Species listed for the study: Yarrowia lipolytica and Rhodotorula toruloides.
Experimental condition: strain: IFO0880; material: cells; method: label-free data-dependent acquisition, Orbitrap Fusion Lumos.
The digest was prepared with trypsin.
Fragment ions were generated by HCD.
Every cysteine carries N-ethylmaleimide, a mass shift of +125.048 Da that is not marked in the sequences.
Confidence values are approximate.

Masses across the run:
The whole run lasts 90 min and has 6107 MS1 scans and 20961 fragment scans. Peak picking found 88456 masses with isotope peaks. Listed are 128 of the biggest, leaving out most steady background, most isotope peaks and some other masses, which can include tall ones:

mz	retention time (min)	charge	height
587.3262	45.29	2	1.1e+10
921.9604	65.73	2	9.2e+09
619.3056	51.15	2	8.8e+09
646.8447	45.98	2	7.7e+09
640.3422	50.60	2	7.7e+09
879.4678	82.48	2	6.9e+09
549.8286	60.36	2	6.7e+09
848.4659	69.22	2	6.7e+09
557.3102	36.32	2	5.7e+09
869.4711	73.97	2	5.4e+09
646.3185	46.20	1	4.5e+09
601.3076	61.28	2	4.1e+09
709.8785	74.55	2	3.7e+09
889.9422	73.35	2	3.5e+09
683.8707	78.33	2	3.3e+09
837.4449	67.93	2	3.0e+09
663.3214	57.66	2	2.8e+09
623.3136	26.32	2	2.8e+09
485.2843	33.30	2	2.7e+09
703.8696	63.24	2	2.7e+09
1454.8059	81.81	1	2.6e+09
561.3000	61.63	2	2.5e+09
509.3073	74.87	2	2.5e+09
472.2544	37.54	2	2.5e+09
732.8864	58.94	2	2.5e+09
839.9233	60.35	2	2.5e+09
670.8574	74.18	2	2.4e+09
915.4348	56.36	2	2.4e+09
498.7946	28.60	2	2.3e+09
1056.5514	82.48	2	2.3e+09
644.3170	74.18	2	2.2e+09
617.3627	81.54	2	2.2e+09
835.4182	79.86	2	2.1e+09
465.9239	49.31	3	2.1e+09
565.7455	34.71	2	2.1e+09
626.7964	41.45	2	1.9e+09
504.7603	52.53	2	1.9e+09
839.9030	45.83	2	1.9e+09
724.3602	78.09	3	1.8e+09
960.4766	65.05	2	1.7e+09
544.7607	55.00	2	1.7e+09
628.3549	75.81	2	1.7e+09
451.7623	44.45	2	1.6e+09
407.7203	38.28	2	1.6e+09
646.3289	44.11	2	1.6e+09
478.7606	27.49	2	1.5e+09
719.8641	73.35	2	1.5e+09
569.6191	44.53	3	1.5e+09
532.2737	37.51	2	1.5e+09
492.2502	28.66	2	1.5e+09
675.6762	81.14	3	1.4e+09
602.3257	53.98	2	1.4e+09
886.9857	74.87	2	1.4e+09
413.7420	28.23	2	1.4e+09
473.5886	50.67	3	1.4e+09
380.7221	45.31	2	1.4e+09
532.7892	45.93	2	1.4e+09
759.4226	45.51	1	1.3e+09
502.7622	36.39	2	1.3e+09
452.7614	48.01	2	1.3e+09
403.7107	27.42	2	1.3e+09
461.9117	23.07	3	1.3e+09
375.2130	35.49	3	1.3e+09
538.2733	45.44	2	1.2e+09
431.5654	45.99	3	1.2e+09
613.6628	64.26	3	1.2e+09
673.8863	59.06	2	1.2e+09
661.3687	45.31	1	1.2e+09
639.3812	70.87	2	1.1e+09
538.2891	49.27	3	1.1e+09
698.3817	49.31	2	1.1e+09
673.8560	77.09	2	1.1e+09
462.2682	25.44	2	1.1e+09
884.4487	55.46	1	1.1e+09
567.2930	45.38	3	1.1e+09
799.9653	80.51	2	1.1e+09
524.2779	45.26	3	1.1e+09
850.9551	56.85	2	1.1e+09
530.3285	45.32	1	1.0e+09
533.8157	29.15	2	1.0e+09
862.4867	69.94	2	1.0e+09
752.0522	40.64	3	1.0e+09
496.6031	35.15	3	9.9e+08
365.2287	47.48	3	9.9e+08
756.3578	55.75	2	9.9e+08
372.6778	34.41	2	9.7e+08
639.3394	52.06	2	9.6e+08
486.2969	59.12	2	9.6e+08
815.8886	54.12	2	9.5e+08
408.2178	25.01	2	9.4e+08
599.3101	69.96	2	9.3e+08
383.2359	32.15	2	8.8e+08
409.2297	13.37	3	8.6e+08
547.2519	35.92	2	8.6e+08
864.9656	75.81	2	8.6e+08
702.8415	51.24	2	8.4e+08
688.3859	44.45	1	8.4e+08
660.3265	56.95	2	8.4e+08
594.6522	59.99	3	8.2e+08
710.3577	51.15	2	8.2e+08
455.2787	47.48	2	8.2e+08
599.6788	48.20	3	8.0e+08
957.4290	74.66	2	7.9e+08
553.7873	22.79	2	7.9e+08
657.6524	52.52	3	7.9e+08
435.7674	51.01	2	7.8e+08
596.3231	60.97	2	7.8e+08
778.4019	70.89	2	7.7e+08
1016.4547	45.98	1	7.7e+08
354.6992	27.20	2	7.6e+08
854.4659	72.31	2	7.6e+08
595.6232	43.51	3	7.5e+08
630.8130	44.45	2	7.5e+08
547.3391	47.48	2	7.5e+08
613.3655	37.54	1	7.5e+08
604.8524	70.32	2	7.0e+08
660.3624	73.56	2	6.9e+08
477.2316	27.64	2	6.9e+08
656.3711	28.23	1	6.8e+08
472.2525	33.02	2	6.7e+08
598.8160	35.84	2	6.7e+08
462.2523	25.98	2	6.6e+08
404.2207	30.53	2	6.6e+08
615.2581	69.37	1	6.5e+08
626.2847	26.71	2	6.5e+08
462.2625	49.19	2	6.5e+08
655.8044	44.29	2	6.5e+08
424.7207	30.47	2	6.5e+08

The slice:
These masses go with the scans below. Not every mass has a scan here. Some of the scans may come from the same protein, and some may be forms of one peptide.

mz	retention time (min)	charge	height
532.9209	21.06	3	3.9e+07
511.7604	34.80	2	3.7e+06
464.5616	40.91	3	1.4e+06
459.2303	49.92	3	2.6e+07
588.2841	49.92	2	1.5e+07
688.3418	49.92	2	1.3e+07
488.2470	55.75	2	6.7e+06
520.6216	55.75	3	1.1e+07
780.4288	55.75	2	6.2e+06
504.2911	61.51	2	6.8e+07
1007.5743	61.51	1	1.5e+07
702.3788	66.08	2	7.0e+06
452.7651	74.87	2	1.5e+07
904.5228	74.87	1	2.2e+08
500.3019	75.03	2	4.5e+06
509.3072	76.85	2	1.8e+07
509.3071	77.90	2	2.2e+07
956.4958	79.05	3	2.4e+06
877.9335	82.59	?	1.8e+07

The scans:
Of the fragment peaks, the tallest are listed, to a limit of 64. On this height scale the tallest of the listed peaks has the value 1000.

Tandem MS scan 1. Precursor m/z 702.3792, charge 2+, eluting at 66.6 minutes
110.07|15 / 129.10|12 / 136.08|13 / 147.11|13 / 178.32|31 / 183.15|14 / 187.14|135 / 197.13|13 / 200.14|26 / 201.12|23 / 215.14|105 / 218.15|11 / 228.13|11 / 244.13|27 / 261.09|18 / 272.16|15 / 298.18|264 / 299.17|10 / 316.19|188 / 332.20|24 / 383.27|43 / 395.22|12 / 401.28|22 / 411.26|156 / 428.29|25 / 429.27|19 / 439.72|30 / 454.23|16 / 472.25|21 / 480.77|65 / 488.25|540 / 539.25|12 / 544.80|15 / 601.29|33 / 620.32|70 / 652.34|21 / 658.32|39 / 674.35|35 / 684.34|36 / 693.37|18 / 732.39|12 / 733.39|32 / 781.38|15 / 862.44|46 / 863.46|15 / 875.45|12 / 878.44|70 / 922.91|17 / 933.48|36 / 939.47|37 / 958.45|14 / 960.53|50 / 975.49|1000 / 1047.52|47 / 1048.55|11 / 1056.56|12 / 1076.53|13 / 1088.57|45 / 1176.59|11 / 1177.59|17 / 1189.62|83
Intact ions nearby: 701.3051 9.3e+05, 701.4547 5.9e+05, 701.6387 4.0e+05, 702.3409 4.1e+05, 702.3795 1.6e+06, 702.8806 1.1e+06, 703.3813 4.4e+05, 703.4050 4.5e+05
Fragment assignments: 539.25 y5 | 652.34 y6 +L | 781.38 y7 +E | 878.44 y8 +P | 439.72 y8++ | 975.49 y9 +P | 488.25 y9++ | 1088.57 y10 +I | 544.80 y10++ | 1189.62 y11 +T | 215.14 b2 +TL | 316.19 b3 +T | 429.27 b4 +I | 958.45 y9-NH3 | 197.13 b2-H2O | 298.18 b3-H2O | 411.26 b4-H2O | 187.14 a2 | 401.28 a4 | 693.37 precursor-H2O++ | 136.08 Imm-Y
Putative IDs: {"TLTIPPELGYGSR": "99%"}

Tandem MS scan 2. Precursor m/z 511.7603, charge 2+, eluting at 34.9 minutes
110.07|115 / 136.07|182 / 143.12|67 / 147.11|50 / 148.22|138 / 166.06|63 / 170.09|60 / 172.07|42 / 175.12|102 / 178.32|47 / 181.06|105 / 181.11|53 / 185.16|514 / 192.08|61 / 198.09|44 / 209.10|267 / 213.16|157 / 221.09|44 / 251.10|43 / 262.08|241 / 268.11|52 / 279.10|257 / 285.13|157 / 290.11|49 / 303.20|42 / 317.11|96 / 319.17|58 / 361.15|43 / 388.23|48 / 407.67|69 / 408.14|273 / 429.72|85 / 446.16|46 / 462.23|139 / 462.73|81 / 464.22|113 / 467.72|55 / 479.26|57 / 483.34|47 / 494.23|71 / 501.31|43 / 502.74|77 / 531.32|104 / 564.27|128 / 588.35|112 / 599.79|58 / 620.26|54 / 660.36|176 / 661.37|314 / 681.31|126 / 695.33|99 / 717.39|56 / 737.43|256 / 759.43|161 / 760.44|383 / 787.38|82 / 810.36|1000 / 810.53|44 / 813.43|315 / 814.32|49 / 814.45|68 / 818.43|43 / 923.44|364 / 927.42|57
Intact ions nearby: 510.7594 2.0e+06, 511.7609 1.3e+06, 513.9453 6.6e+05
Fragment assignments: 147.11 y1 +K | 303.20 y3 +GV | 695.33 y6 +DNY | 810.36 y7 +D | 923.44 y8 +L | 462.23 y8++ | 213.16 b2 +VL | 185.16 a2 | 136.07 Imm-Y
Putative IDs: {"VLDDNYGVK": "95%"}
Apparently also in the isolation window: NM(ox)VETAAIR, charge 2, m/z 510.76; its peaks: 175.12 y1 | 262.08 b2 | 361.15 b3 | 531.32 y5 | 660.36 y6 | 759.43 y7

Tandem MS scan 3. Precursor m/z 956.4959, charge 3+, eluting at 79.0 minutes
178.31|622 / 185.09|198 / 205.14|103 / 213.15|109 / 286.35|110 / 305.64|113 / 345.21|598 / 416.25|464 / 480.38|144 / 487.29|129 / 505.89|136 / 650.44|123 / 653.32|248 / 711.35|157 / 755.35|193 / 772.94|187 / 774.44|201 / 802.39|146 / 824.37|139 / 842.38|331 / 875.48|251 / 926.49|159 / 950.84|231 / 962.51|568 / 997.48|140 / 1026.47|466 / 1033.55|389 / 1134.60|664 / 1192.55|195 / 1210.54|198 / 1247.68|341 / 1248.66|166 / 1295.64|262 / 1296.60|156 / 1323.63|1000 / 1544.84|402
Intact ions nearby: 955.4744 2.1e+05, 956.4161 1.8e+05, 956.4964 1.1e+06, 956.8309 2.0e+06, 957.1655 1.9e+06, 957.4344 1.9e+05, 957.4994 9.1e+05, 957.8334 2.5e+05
Fragment assignments: 345.21 y3 +PTK | 416.25 y4 +A | 487.29 y5 +A | 774.44 y8 +SSL | 875.48 y9 +T | 962.51 y10 +S | 1033.55 y11 +A | 1134.60 y12 +T | 1247.68 y13 +L | 1544.84 y16 +PSL | 755.35 b6 | 842.38 b7 +S | 1026.47 b9 +PS | 1210.54 b11 +PS | 1323.63 b12 +L | 824.37 b7-H2O | 1192.55 b11-H2O | 653.32 b12-H2O++ | 802.39 b15-NH3++ | 1295.64 a12 | 185.09 int SP
Putative IDs: {"RSNYYASPSPSLPSLLTASTSSLAAPTK": "99%"}

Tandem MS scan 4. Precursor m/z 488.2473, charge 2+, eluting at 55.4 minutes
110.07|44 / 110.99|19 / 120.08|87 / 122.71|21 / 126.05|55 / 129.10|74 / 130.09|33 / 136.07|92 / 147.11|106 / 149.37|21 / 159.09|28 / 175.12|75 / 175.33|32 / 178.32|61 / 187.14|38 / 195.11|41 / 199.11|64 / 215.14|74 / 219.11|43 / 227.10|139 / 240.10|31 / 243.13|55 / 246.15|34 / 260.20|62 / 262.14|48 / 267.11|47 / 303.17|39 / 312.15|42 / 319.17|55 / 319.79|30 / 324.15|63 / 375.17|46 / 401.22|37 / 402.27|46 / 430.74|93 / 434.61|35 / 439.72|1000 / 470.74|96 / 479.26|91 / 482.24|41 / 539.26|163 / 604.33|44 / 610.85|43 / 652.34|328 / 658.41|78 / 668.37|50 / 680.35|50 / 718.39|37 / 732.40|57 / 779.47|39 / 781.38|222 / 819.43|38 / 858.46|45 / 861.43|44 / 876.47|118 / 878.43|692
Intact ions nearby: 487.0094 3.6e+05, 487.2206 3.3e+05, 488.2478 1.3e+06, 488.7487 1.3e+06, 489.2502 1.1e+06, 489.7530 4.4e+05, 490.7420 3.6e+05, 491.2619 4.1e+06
Relative to scan 1, the neutral mass is about 428.26 Da lighter. The peaks in common include that scan's y5, y6, y7, y8 and y8++.
Fragment assignments: 175.12 y1 +R | 319.17 y3 +GS | 482.24 y4 +Y | 539.26 y5 +G | 652.34 y6 +L | 781.38 y7 +E | 878.43 y8 +P | 439.72 y8++ | 195.11 b2 +PP | 324.15 b3 +E | 199.11 int PE-CO | 215.14 int EL-CO | 227.10 int PE | 243.13 int EL | 136.07 Imm-Y
Putative IDs: {"PPELGYGSR": "99%"}

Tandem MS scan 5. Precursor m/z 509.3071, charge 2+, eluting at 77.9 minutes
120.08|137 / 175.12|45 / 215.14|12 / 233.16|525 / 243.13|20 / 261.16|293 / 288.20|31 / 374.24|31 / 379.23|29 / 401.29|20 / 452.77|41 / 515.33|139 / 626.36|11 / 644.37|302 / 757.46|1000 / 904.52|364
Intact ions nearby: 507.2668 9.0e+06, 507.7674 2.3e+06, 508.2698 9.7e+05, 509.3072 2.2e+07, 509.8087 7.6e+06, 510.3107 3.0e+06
Fragment assignments: 175.12 y1 +R | 288.20 y2 +I | 401.29 y3 +I | 515.33 y4 +N | 644.37 y5 +E | 757.46 y6 +L | 379.23 y6++ | 904.52 y7 +F | 452.77 y7++ | 261.16 b2 +IF | 374.24 b3 +L | 626.36 y5-H2O | 233.16 a2 | 215.14 int LE-CO | 243.13 int LE | 120.08 Imm-F
Putative IDs: {"IFLENIIR": "99%"}

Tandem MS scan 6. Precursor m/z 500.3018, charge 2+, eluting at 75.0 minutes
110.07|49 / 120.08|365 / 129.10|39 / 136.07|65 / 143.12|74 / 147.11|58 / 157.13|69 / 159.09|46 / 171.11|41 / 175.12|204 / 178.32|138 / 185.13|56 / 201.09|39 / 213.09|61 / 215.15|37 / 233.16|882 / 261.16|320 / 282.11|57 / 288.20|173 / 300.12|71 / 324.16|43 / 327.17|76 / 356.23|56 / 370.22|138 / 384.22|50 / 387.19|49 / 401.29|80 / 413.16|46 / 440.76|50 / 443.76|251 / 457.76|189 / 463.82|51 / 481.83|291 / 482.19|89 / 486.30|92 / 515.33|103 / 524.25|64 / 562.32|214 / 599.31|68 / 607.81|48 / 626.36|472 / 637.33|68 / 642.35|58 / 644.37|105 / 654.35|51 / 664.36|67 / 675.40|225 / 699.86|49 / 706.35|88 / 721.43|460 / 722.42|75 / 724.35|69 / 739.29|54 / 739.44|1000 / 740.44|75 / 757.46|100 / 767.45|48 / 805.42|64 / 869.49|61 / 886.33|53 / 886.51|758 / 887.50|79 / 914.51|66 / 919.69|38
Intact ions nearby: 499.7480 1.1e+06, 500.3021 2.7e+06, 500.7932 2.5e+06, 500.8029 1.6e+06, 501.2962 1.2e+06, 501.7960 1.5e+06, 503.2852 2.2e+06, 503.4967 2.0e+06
Compared with scan 5, this peptide measures about 18.01 Da lighter. Recurring here: that scan's b2, y1, y2, y3 and y4. Shifted by that mass, divided by the ion's charge: that scan's y5 to 626.36, y6 to 739.44, y6++ to 370.22, y7 to 886.51, y7++ to 443.76.
Fragment assignments: 175.12 y1 +R | 288.20 y2 +I | 401.29 y3 +I | 515.33 y4 +N | 626.36 y5 +E(-h2o) | 739.44 y6 +L | 370.22 y6++ | 886.51 y7 +F | 443.76 y7++ | 261.16 b2 +IF | 599.31 b5 +LE(-h2o)N | 721.43 y6-H2O | 722.42 y6-NH3 | 869.49 y7-NH3 | 356.23 b3-H2O | 233.16 a2 | 120.08 Imm-F
Putative IDs: {"IFLE(-h2o)NIIR": "90%"}

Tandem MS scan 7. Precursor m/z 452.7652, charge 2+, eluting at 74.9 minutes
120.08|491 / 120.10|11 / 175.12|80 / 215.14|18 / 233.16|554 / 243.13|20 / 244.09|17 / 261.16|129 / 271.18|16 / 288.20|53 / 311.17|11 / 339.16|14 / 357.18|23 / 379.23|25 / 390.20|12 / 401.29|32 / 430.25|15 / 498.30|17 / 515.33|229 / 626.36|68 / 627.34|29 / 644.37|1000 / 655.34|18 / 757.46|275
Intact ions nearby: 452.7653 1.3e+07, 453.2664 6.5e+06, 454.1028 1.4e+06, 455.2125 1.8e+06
Relative to scan 5, the neutral mass is about 113.08 Da lighter. Shared peaks include scan 5's y1, y2, y3, y4, y5, y6 and y6++. Moved by the same mass: scan 5's b3 to 261.16 (b2 here).
Fragment assignments: 175.12 y1 +R | 288.20 y2 +I | 401.29 y3 +I | 515.33 y4 +N | 644.37 y5 +E | 757.46 y6 +L | 379.23 y6++ | 261.16 b2 +FL | 390.20 b3 +E | 271.18 y2-NH3 | 498.30 y4-NH3 | 626.36 y5-H2O | 627.34 y5-NH3 | 233.16 a2 | 215.14 int LE-CO | 243.13 int LE | 244.09 int EN | 339.16 int LEN-H2O | 357.18 int LEN | 120.08 Imm-F
Putative IDs: {"FLENIIR": "99%"}

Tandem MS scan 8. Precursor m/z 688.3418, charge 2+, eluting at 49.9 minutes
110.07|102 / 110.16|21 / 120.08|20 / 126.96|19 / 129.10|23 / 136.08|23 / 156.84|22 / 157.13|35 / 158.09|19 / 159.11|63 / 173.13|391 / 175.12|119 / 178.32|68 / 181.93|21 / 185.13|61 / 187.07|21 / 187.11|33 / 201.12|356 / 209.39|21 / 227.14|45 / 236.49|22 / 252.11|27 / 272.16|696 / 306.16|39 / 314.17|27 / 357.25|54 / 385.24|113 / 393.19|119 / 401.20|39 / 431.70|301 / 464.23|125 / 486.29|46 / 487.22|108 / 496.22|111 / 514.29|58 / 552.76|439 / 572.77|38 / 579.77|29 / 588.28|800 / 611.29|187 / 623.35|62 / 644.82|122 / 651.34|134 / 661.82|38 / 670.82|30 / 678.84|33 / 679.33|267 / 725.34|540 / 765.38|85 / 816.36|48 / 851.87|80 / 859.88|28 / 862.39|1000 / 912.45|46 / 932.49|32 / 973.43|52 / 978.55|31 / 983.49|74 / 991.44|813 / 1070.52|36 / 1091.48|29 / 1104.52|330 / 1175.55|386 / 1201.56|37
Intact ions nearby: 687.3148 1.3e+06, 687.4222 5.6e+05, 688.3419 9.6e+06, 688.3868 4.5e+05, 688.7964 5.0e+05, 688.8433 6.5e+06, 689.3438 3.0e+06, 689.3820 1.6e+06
Fragment assignments: 175.12 y1 +R | 306.16 y2 +M | 393.19 y3 +S | 464.23 y4 +A | 611.29 y5 +F | 725.34 y6 +N | 862.39 y7 +H | 431.70 y7++ | 991.44 y8 +E | 496.22 y8++ | 1104.52 y9 +L | 552.76 y9++ | 1175.55 y10 +A | 588.28 y10++ | 644.82 y11++ +L | 201.12 b2 +SL | 272.16 b3 +A | 385.24 b4 +L | 514.29 b5 +E | 651.34 b6 +H | 765.38 b7 +N | 912.45 b8 +F | 983.49 b9 +A | 1070.52 b10 +S | 1201.56 b11 +M | 158.09 y1-NH3 | 973.43 y8-H2O | 487.22 y8-H2O++ | 579.77 y10-NH3++ | 173.13 a2 | 357.25 a4 | 486.29 a5 | 623.35 a6 | 679.33 precursor-H2O++ | 157.13 int LA-CO | 185.13 int LA | 252.11 int HN | 314.17 int ALE | 110.07 Imm-H | 120.08 Imm-F
Putative IDs: {"SLALEHNFASMR": "99%"}

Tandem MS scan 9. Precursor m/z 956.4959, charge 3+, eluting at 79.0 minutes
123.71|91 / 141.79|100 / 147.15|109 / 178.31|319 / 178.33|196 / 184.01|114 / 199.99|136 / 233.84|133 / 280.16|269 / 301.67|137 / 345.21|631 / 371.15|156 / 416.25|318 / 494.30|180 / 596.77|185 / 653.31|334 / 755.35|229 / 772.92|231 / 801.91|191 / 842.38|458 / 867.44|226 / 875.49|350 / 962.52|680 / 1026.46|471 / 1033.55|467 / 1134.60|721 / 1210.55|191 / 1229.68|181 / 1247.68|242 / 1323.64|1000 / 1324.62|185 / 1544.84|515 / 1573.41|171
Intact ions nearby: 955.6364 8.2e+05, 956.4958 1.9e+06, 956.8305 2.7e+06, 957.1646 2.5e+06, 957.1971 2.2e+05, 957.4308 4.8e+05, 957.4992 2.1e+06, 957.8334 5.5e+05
Same precursor as scan 3 and at about the same time. Recurring here: that scan's y3, y4, y9, y10, y11, y12, y13 and y16.
Fragment assignments: 345.21 y3 +PTK | 416.25 y4 +A | 875.49 y9 | 962.52 y10 +S | 1033.55 y11 +A | 1134.60 y12 +T | 1247.68 y13 +L | 1544.84 y16 +PSL | 772.92 y16++ | 755.35 b6 | 842.38 b7 +S | 1026.46 b9 +PS | 1210.55 b11 +PS | 1323.64 b12 +L | 867.44 b16++ | 1229.68 y13-H2O | 596.77 b11-H2O++ | 653.31 b12-H2O++ | 801.91 b15-H2O++
Putative IDs: {"RSNYYASPSPSLPSLLTASTSSLAAPTK": "90%"}

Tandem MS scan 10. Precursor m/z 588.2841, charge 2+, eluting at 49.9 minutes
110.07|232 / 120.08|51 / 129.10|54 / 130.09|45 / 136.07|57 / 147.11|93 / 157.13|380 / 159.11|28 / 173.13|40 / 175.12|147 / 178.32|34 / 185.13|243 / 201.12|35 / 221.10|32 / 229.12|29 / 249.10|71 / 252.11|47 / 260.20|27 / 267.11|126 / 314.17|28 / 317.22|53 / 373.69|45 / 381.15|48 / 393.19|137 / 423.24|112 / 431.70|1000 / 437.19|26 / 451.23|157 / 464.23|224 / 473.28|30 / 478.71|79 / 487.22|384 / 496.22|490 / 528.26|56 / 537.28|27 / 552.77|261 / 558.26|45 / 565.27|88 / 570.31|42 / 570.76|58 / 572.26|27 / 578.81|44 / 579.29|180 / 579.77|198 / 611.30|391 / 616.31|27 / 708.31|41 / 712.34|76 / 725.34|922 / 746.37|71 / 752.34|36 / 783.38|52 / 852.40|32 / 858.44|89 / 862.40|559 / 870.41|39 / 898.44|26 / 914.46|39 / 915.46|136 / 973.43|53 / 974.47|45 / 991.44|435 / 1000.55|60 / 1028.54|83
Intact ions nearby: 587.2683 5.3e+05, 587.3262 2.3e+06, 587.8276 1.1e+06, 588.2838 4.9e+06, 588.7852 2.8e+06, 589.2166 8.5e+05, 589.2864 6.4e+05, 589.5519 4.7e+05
Compared with scan 8, this peptide measures about 200.12 Da lighter. The two peak together, so the shorter may have broken off the longer in the ion source. Recurring here: that scan's y4, y5, y6, y7, y7++, y8, y8++ and y9++. Shifted by that mass: that scan's b4 to 185.13 (b2 here), b5 to 314.17 (b3 here), b6 to 451.23 (b4 here), b7 to 565.27 (b5 here), b8 to 712.34 (b6 here).
Fragment assignments: 175.12 y1 +R | 393.19 y3 +SM | 464.23 y4 +A | 611.30 y5 +F | 725.34 y6 +N | 862.40 y7 +H | 431.70 y7++ | 991.44 y8 +E | 496.22 y8++ | 552.77 y9++ +L | 185.13 b2 +AL | 314.17 b3 +E | 451.23 b4 +H | 565.27 b5 +N | 712.34 b6 +F | 783.38 b7 +A | 870.41 b8 +S | 708.31 y6-NH3 | 973.43 y8-H2O | 487.22 y8-H2O++ | 852.40 b8-H2O | 157.13 a2 | 423.24 a4 | 537.28 a5 | 579.77 precursor-NH3++ | 249.10 int EH-H2O | 252.11 int HN | 267.11 int EH | 381.15 int EHN | 110.07 Imm-H | 120.08 Imm-F
Putative IDs: {"ALEHNFASMR": "99%"}

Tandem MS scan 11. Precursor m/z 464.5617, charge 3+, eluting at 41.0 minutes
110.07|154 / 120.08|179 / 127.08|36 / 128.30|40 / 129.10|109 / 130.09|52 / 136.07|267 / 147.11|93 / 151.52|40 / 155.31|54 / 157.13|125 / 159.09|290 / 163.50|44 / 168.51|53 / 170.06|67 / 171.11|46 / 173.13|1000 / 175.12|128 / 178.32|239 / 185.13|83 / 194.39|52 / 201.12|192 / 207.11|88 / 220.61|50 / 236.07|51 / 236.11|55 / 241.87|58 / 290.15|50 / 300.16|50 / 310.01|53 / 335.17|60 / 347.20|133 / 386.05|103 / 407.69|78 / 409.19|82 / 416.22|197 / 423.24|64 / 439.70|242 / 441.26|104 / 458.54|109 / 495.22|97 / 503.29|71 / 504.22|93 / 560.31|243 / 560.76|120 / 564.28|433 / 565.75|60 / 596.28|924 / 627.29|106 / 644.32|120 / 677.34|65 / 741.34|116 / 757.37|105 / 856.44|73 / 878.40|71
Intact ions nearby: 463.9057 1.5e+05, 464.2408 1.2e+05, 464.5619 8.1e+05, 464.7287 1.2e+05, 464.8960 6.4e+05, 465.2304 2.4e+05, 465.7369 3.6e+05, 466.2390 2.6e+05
Compared with scan 8, this peptide measures about 15.99 Da heavier. Recurring here: scan 8's b2 and y1. Moved by the same mass, divided by the ion's charge: scan 8's y3 to 409.19, y5 to 627.29, y6 to 741.34, y7 to 878.40, y7++ to 439.70.
Fragment assignments: 175.12 y1 +R | 409.19 y3 +SM(ox) | 627.29 y5 +FA | 741.34 y6 +N | 878.40 y7 +H | 439.70 y7++ | 504.22 y8++ +E | 560.76 y9++ +L | 596.28 y10++ +A | 201.12 b2 +SL | 416.22 y4-CH4SO | 495.22 y8-H2O++ | 564.28 y10-CH4SO++ | 644.32 y11-NH3++ | 173.13 a2 | 157.13 int LA-CO | 185.13 int LA | 110.07 Imm-H | 120.08 Imm-F
Putative IDs: {"SLALEHNFASM(ox)R": "99%"}

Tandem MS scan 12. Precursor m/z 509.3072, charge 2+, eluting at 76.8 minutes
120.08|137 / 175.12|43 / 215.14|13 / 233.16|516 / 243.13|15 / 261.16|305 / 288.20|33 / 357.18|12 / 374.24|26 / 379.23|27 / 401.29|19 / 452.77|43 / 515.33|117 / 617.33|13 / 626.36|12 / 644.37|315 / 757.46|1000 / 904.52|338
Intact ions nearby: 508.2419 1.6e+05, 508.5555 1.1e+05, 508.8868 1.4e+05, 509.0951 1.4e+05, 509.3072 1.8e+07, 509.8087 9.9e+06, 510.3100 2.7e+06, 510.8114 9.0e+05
Same precursor as scan 5. The peaks in common include that scan's y2, y3, y4, y5, y6, y6++, y7 and y7++.
Fragment assignments: 175.12 y1 +R | 288.20 y2 +I | 401.29 y3 +I | 515.33 y4 +N | 644.37 y5 +E | 757.46 y6 +L | 379.23 y6++ | 904.52 y7 +F | 452.77 y7++ | 261.16 b2 +IF | 374.24 b3 +L | 617.33 b5 +EN | 626.36 y5-H2O | 233.16 a2 | 215.14 int LE-CO | 243.13 int LE | 357.18 int LEN | 120.08 Imm-F
Putative IDs: {"IFLENIIR": "99%"}

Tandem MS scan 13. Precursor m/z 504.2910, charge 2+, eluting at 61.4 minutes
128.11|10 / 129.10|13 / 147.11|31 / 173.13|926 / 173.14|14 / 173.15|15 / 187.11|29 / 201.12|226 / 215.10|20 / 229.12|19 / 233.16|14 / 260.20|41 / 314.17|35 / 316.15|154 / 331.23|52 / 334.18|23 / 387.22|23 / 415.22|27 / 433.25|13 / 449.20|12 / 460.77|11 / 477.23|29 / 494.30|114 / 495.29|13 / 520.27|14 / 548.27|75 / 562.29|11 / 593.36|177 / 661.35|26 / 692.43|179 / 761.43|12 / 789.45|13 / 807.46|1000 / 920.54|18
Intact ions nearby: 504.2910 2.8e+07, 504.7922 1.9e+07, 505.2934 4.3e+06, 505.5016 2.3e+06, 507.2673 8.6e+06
Fragment assignments: 147.11 y1 +K | 260.20 y2 +L | 331.23 y3 +A | 494.30 y4 +Y | 593.36 y5 +V | 692.43 y6 +V | 807.46 y7 +D | 920.54 y8 +L | 460.77 y8++ | 201.12 b2 +SL | 316.15 b3 +D | 415.22 b4 +V | 129.10 y1-H2O | 789.45 y7-H2O | 173.13 a2 | 387.22 a4 | 495.29 precursor-H2O++ | 187.11 int DV-CO | 215.10 int DV | 229.12 int LD | 314.17 int DVV | 334.18 int VYA | 433.25 int VVYA | 477.23 int DVVY
Putative IDs: {"SLDVVYALK": "99%"}

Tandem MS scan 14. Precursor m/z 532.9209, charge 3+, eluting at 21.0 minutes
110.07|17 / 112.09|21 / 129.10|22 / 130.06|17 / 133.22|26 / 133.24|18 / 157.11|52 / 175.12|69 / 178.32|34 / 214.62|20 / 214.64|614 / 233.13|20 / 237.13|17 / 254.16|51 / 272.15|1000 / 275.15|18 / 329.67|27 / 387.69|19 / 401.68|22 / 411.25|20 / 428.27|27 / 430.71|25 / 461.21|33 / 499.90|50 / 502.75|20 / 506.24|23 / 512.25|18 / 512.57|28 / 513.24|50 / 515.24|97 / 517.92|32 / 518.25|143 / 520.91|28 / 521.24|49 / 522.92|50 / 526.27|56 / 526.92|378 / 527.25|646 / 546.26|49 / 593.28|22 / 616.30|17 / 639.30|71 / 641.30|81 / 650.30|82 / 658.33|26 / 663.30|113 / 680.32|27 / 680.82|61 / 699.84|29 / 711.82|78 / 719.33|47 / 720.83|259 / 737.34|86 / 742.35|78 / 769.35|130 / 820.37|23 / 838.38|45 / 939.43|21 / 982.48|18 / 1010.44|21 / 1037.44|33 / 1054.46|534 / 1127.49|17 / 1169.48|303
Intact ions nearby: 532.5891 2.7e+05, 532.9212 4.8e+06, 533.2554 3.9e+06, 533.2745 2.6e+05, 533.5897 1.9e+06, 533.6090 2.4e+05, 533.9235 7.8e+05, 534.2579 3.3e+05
Fragment assignments: 175.12 y1 +R | 428.27 y3 +RP | 214.64 y3++ | 272.15 y4++ +D | 658.33 y5 +D | 329.67 y5++ | 430.71 y7++ +TT | 502.75 y9++ +GS | 546.26 y10++ +S | 639.30 y11++ +W | 720.83 y12++ +Y | 506.24 b3 +RYW | 593.28 b4 +S | 650.30 b5 +G | 737.34 b6 +S | 838.38 b7 +T | 939.43 b8 +T | 1054.46 b9 +D | 1169.48 b10 +D | 663.30 b11++ +R | 711.82 b12++ +P | 157.11 y1-H2O | 254.16 y2-H2O | 411.25 y3-NH3 | 526.27 y4-NH3 | 641.30 y5-NH3 | 742.35 y6-NH3 | 719.33 b6-H2O | 820.37 b7-H2O | 461.21 b8-H2O++ | 1037.44 b9-NH3 | 526.92 precursor-H2O+++ | 527.25 precursor-NH3+++ | 112.09 Imm-R-NH3
Putative IDs: {"RYWSGSTTDDRPR": "99%"}

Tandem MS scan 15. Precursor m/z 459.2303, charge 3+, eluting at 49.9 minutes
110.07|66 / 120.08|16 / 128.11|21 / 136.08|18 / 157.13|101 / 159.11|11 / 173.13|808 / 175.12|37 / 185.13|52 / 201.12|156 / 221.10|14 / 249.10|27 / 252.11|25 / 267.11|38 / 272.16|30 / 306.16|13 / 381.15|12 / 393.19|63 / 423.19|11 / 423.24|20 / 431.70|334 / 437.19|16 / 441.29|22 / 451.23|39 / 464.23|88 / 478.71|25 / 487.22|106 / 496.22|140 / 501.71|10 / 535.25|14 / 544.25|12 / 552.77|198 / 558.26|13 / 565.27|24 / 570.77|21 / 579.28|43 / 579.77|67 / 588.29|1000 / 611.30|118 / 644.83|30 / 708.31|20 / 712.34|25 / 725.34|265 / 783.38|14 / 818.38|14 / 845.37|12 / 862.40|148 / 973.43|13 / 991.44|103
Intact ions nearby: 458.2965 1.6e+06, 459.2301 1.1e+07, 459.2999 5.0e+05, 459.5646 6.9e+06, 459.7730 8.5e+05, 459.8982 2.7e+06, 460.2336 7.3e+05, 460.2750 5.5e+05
The same neutral mass as scan 8, in a different charge state and at about the same time. The peaks in common include scan 8's y6, y7, y7++, y8, y8++, y9++, y10++ and y11++.
Fragment assignments: 175.12 y1 +R | 306.16 y2 +M | 393.19 y3 +S | 464.23 y4 +A | 611.30 y5 +F | 725.34 y6 +N | 862.40 y7 +H | 431.70 y7++ | 991.44 y8 +E | 496.22 y8++ | 552.77 y9++ +L | 588.29 y10++ +A | 644.83 y11++ +L | 201.12 b2 +SL | 272.16 b3 +A | 708.31 y6-NH3 | 845.37 y7-NH3 | 423.19 y7-NH3++ | 973.43 y8-H2O | 487.22 y8-H2O++ | 544.25 y9-NH3++ | 579.28 y10-H2O++ | 579.77 y10-NH3++ | 173.13 a2 | 157.13 int LA-CO | 185.13 int LA | 249.10 int EH-H2O | 252.11 int HN | 267.11 int EH | 381.15 int EHN | 437.19 int FASM | 451.23 int ALEH | 110.07 Imm-H | 120.08 Imm-F
Putative IDs: {"SLALEHNFASMR": "99%"}

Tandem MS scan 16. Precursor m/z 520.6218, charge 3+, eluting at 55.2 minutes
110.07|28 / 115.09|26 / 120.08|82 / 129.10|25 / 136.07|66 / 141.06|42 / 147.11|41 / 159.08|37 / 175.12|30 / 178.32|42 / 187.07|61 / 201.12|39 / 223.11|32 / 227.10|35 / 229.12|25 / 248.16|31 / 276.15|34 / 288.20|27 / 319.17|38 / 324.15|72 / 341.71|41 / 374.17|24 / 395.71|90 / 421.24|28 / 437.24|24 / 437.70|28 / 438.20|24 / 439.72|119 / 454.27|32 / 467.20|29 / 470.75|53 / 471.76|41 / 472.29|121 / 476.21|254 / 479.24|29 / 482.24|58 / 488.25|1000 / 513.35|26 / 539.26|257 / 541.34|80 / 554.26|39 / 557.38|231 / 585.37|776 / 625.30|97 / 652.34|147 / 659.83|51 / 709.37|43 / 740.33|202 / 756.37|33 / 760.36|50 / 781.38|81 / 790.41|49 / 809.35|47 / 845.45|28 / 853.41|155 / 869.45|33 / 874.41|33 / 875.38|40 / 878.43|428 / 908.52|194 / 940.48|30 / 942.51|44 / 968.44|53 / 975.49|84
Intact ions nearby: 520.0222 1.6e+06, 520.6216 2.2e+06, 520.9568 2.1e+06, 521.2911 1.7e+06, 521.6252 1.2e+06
Relative to scan 1, this peptide measures about 156.10 Da heavier. Shared peaks include that scan's y5, y6, y7, y8, y8++, y9 and y9++. Shifted by that mass: scan 1's b3 to 472.29 (b4 here), b4 to 585.37 (b5 here).
Fragment assignments: 175.12 y1 +R | 319.17 y3 +GS | 482.24 y4 +Y | 539.26 y5 +G | 652.34 y6 +L | 781.38 y7 +E | 878.43 y8 +P | 439.72 y8++ | 975.49 y9 +P | 488.25 y9++ | 472.29 b4 | 585.37 b5 +I | 341.71 b6++ +P | 908.52 b8 +PE | 479.24 y9-H2O++ | 454.27 b4-H2O | 557.38 a5 | 227.10 int PE | 324.15 int PPE | 437.24 int IPPE | 136.07 Imm-Y
Putative IDs: {"RTLTIPPELGYGSR": "99%"}

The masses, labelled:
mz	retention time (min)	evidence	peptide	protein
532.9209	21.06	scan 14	RYWSGSTTDDRPR	BY PROTMAP: gi|472582346|gb|EMS20038.1| cytosolic Fe-S cluster assembly factor NAR1 [Rhodosporidium toruloides NP11] gi|647400251|emb|CDR45544.1| RHTO0S11e01816g1_1 [Rhodosporidium toruloides] (A0A0K3CAS8)
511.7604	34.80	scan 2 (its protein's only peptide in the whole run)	VLDDNYGVK	(2E,6E)-farnesyl diphosphate synthase (A0A0K3CBF5) (rests on one peptide)
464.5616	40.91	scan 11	SLALEHNFASM(ox)R	RHTO0S21e02630g1_1 (A0A061BPH6)
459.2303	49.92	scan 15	SLALEHNFASMR	RHTO0S21e02630g1_1 (A0A061BPH6)
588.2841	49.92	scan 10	ALEHNFASMR	RHTO0S21e02630g1_1 (A0A061BPH6)
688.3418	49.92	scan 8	SLALEHNFASMR	RHTO0S21e02630g1_1 (A0A061BPH6)
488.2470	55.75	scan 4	PPELGYGSR	peptidylprolyl isomerase (A0A511KFI2)
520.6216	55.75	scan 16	RTLTIPPELGYGSR	peptidylprolyl isomerase (A0A511KFI2)
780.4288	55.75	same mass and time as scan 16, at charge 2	RTLTIPPELGYGSR	peptidylprolyl isomerase (A0A511KFI2)
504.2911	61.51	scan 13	SLDVVYALK	Histone H4 (A0A511KE98)
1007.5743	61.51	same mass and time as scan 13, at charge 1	SLDVVYALK	Histone H4 (A0A511KE98)
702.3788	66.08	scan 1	TLTIPPELGYGSR	peptidylprolyl isomerase (A0A511KFI2)
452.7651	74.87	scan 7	FLENIIR	Histone H4 (A0A511KE98)
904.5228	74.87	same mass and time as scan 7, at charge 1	FLENIIR	Histone H4 (A0A511KE98)
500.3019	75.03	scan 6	IFLE(-h2o)NIIR	Histone H4 (A0A511KE98)
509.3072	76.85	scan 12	IFLENIIR	Histone H4 (A0A511KE98)
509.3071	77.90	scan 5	IFLENIIR	Histone H4 (A0A511KE98)
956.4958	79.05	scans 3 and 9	RSNYYASPSPSLPSLLTASTSSLAAPTK	BY PROTMAP: gi|472582346|gb|EMS20038.1| cytosolic Fe-S cluster assembly factor NAR1 [Rhodosporidium toruloides NP11] gi|647400251|emb|CDR45544.1| RHTO0S11e01816g1_1 [Rhodosporidium toruloides] (A0A0K3CAS8)
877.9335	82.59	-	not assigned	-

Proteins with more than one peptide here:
- Scans 1, 4 and 16: 3 peptides of peptidylprolyl isomerase (Rt10032_c07g3150, A0A511KFI2). These scans cover residues 117-130 of its 161 residues.
- Scans 3, 9 and 14: 2 peptides of BY PROTMAP: gi|472582346|gb|EMS20038.1| cytosolic Fe-S cluster assembly factor NAR1 [Rhodosporidium toruloides NP11] gi|647400251|emb|CDR45544.1| RHTO0S11e01816g1_1 [Rhodosporidium toruloides] (FGENESH: predicted gene_3.64, A0A0K3CAS8). These scans cover residues 177-204 and 611-623 of its 695 residues.
- Scans 5, 6, 7, 12 and 13: 3 peptides of Histone H4 (Rt10032_c06g2727, A0A511KE98). These scans cover residues 607-614 and 630-638 of its 649 residues.
- Scans 8, 10, 11 and 15: 2 peptides of RHTO0S21e02630g1_1 (RHTO0S_21e02630g, A0A061BPH6). These scans cover residues 203-214 of its 335 residues.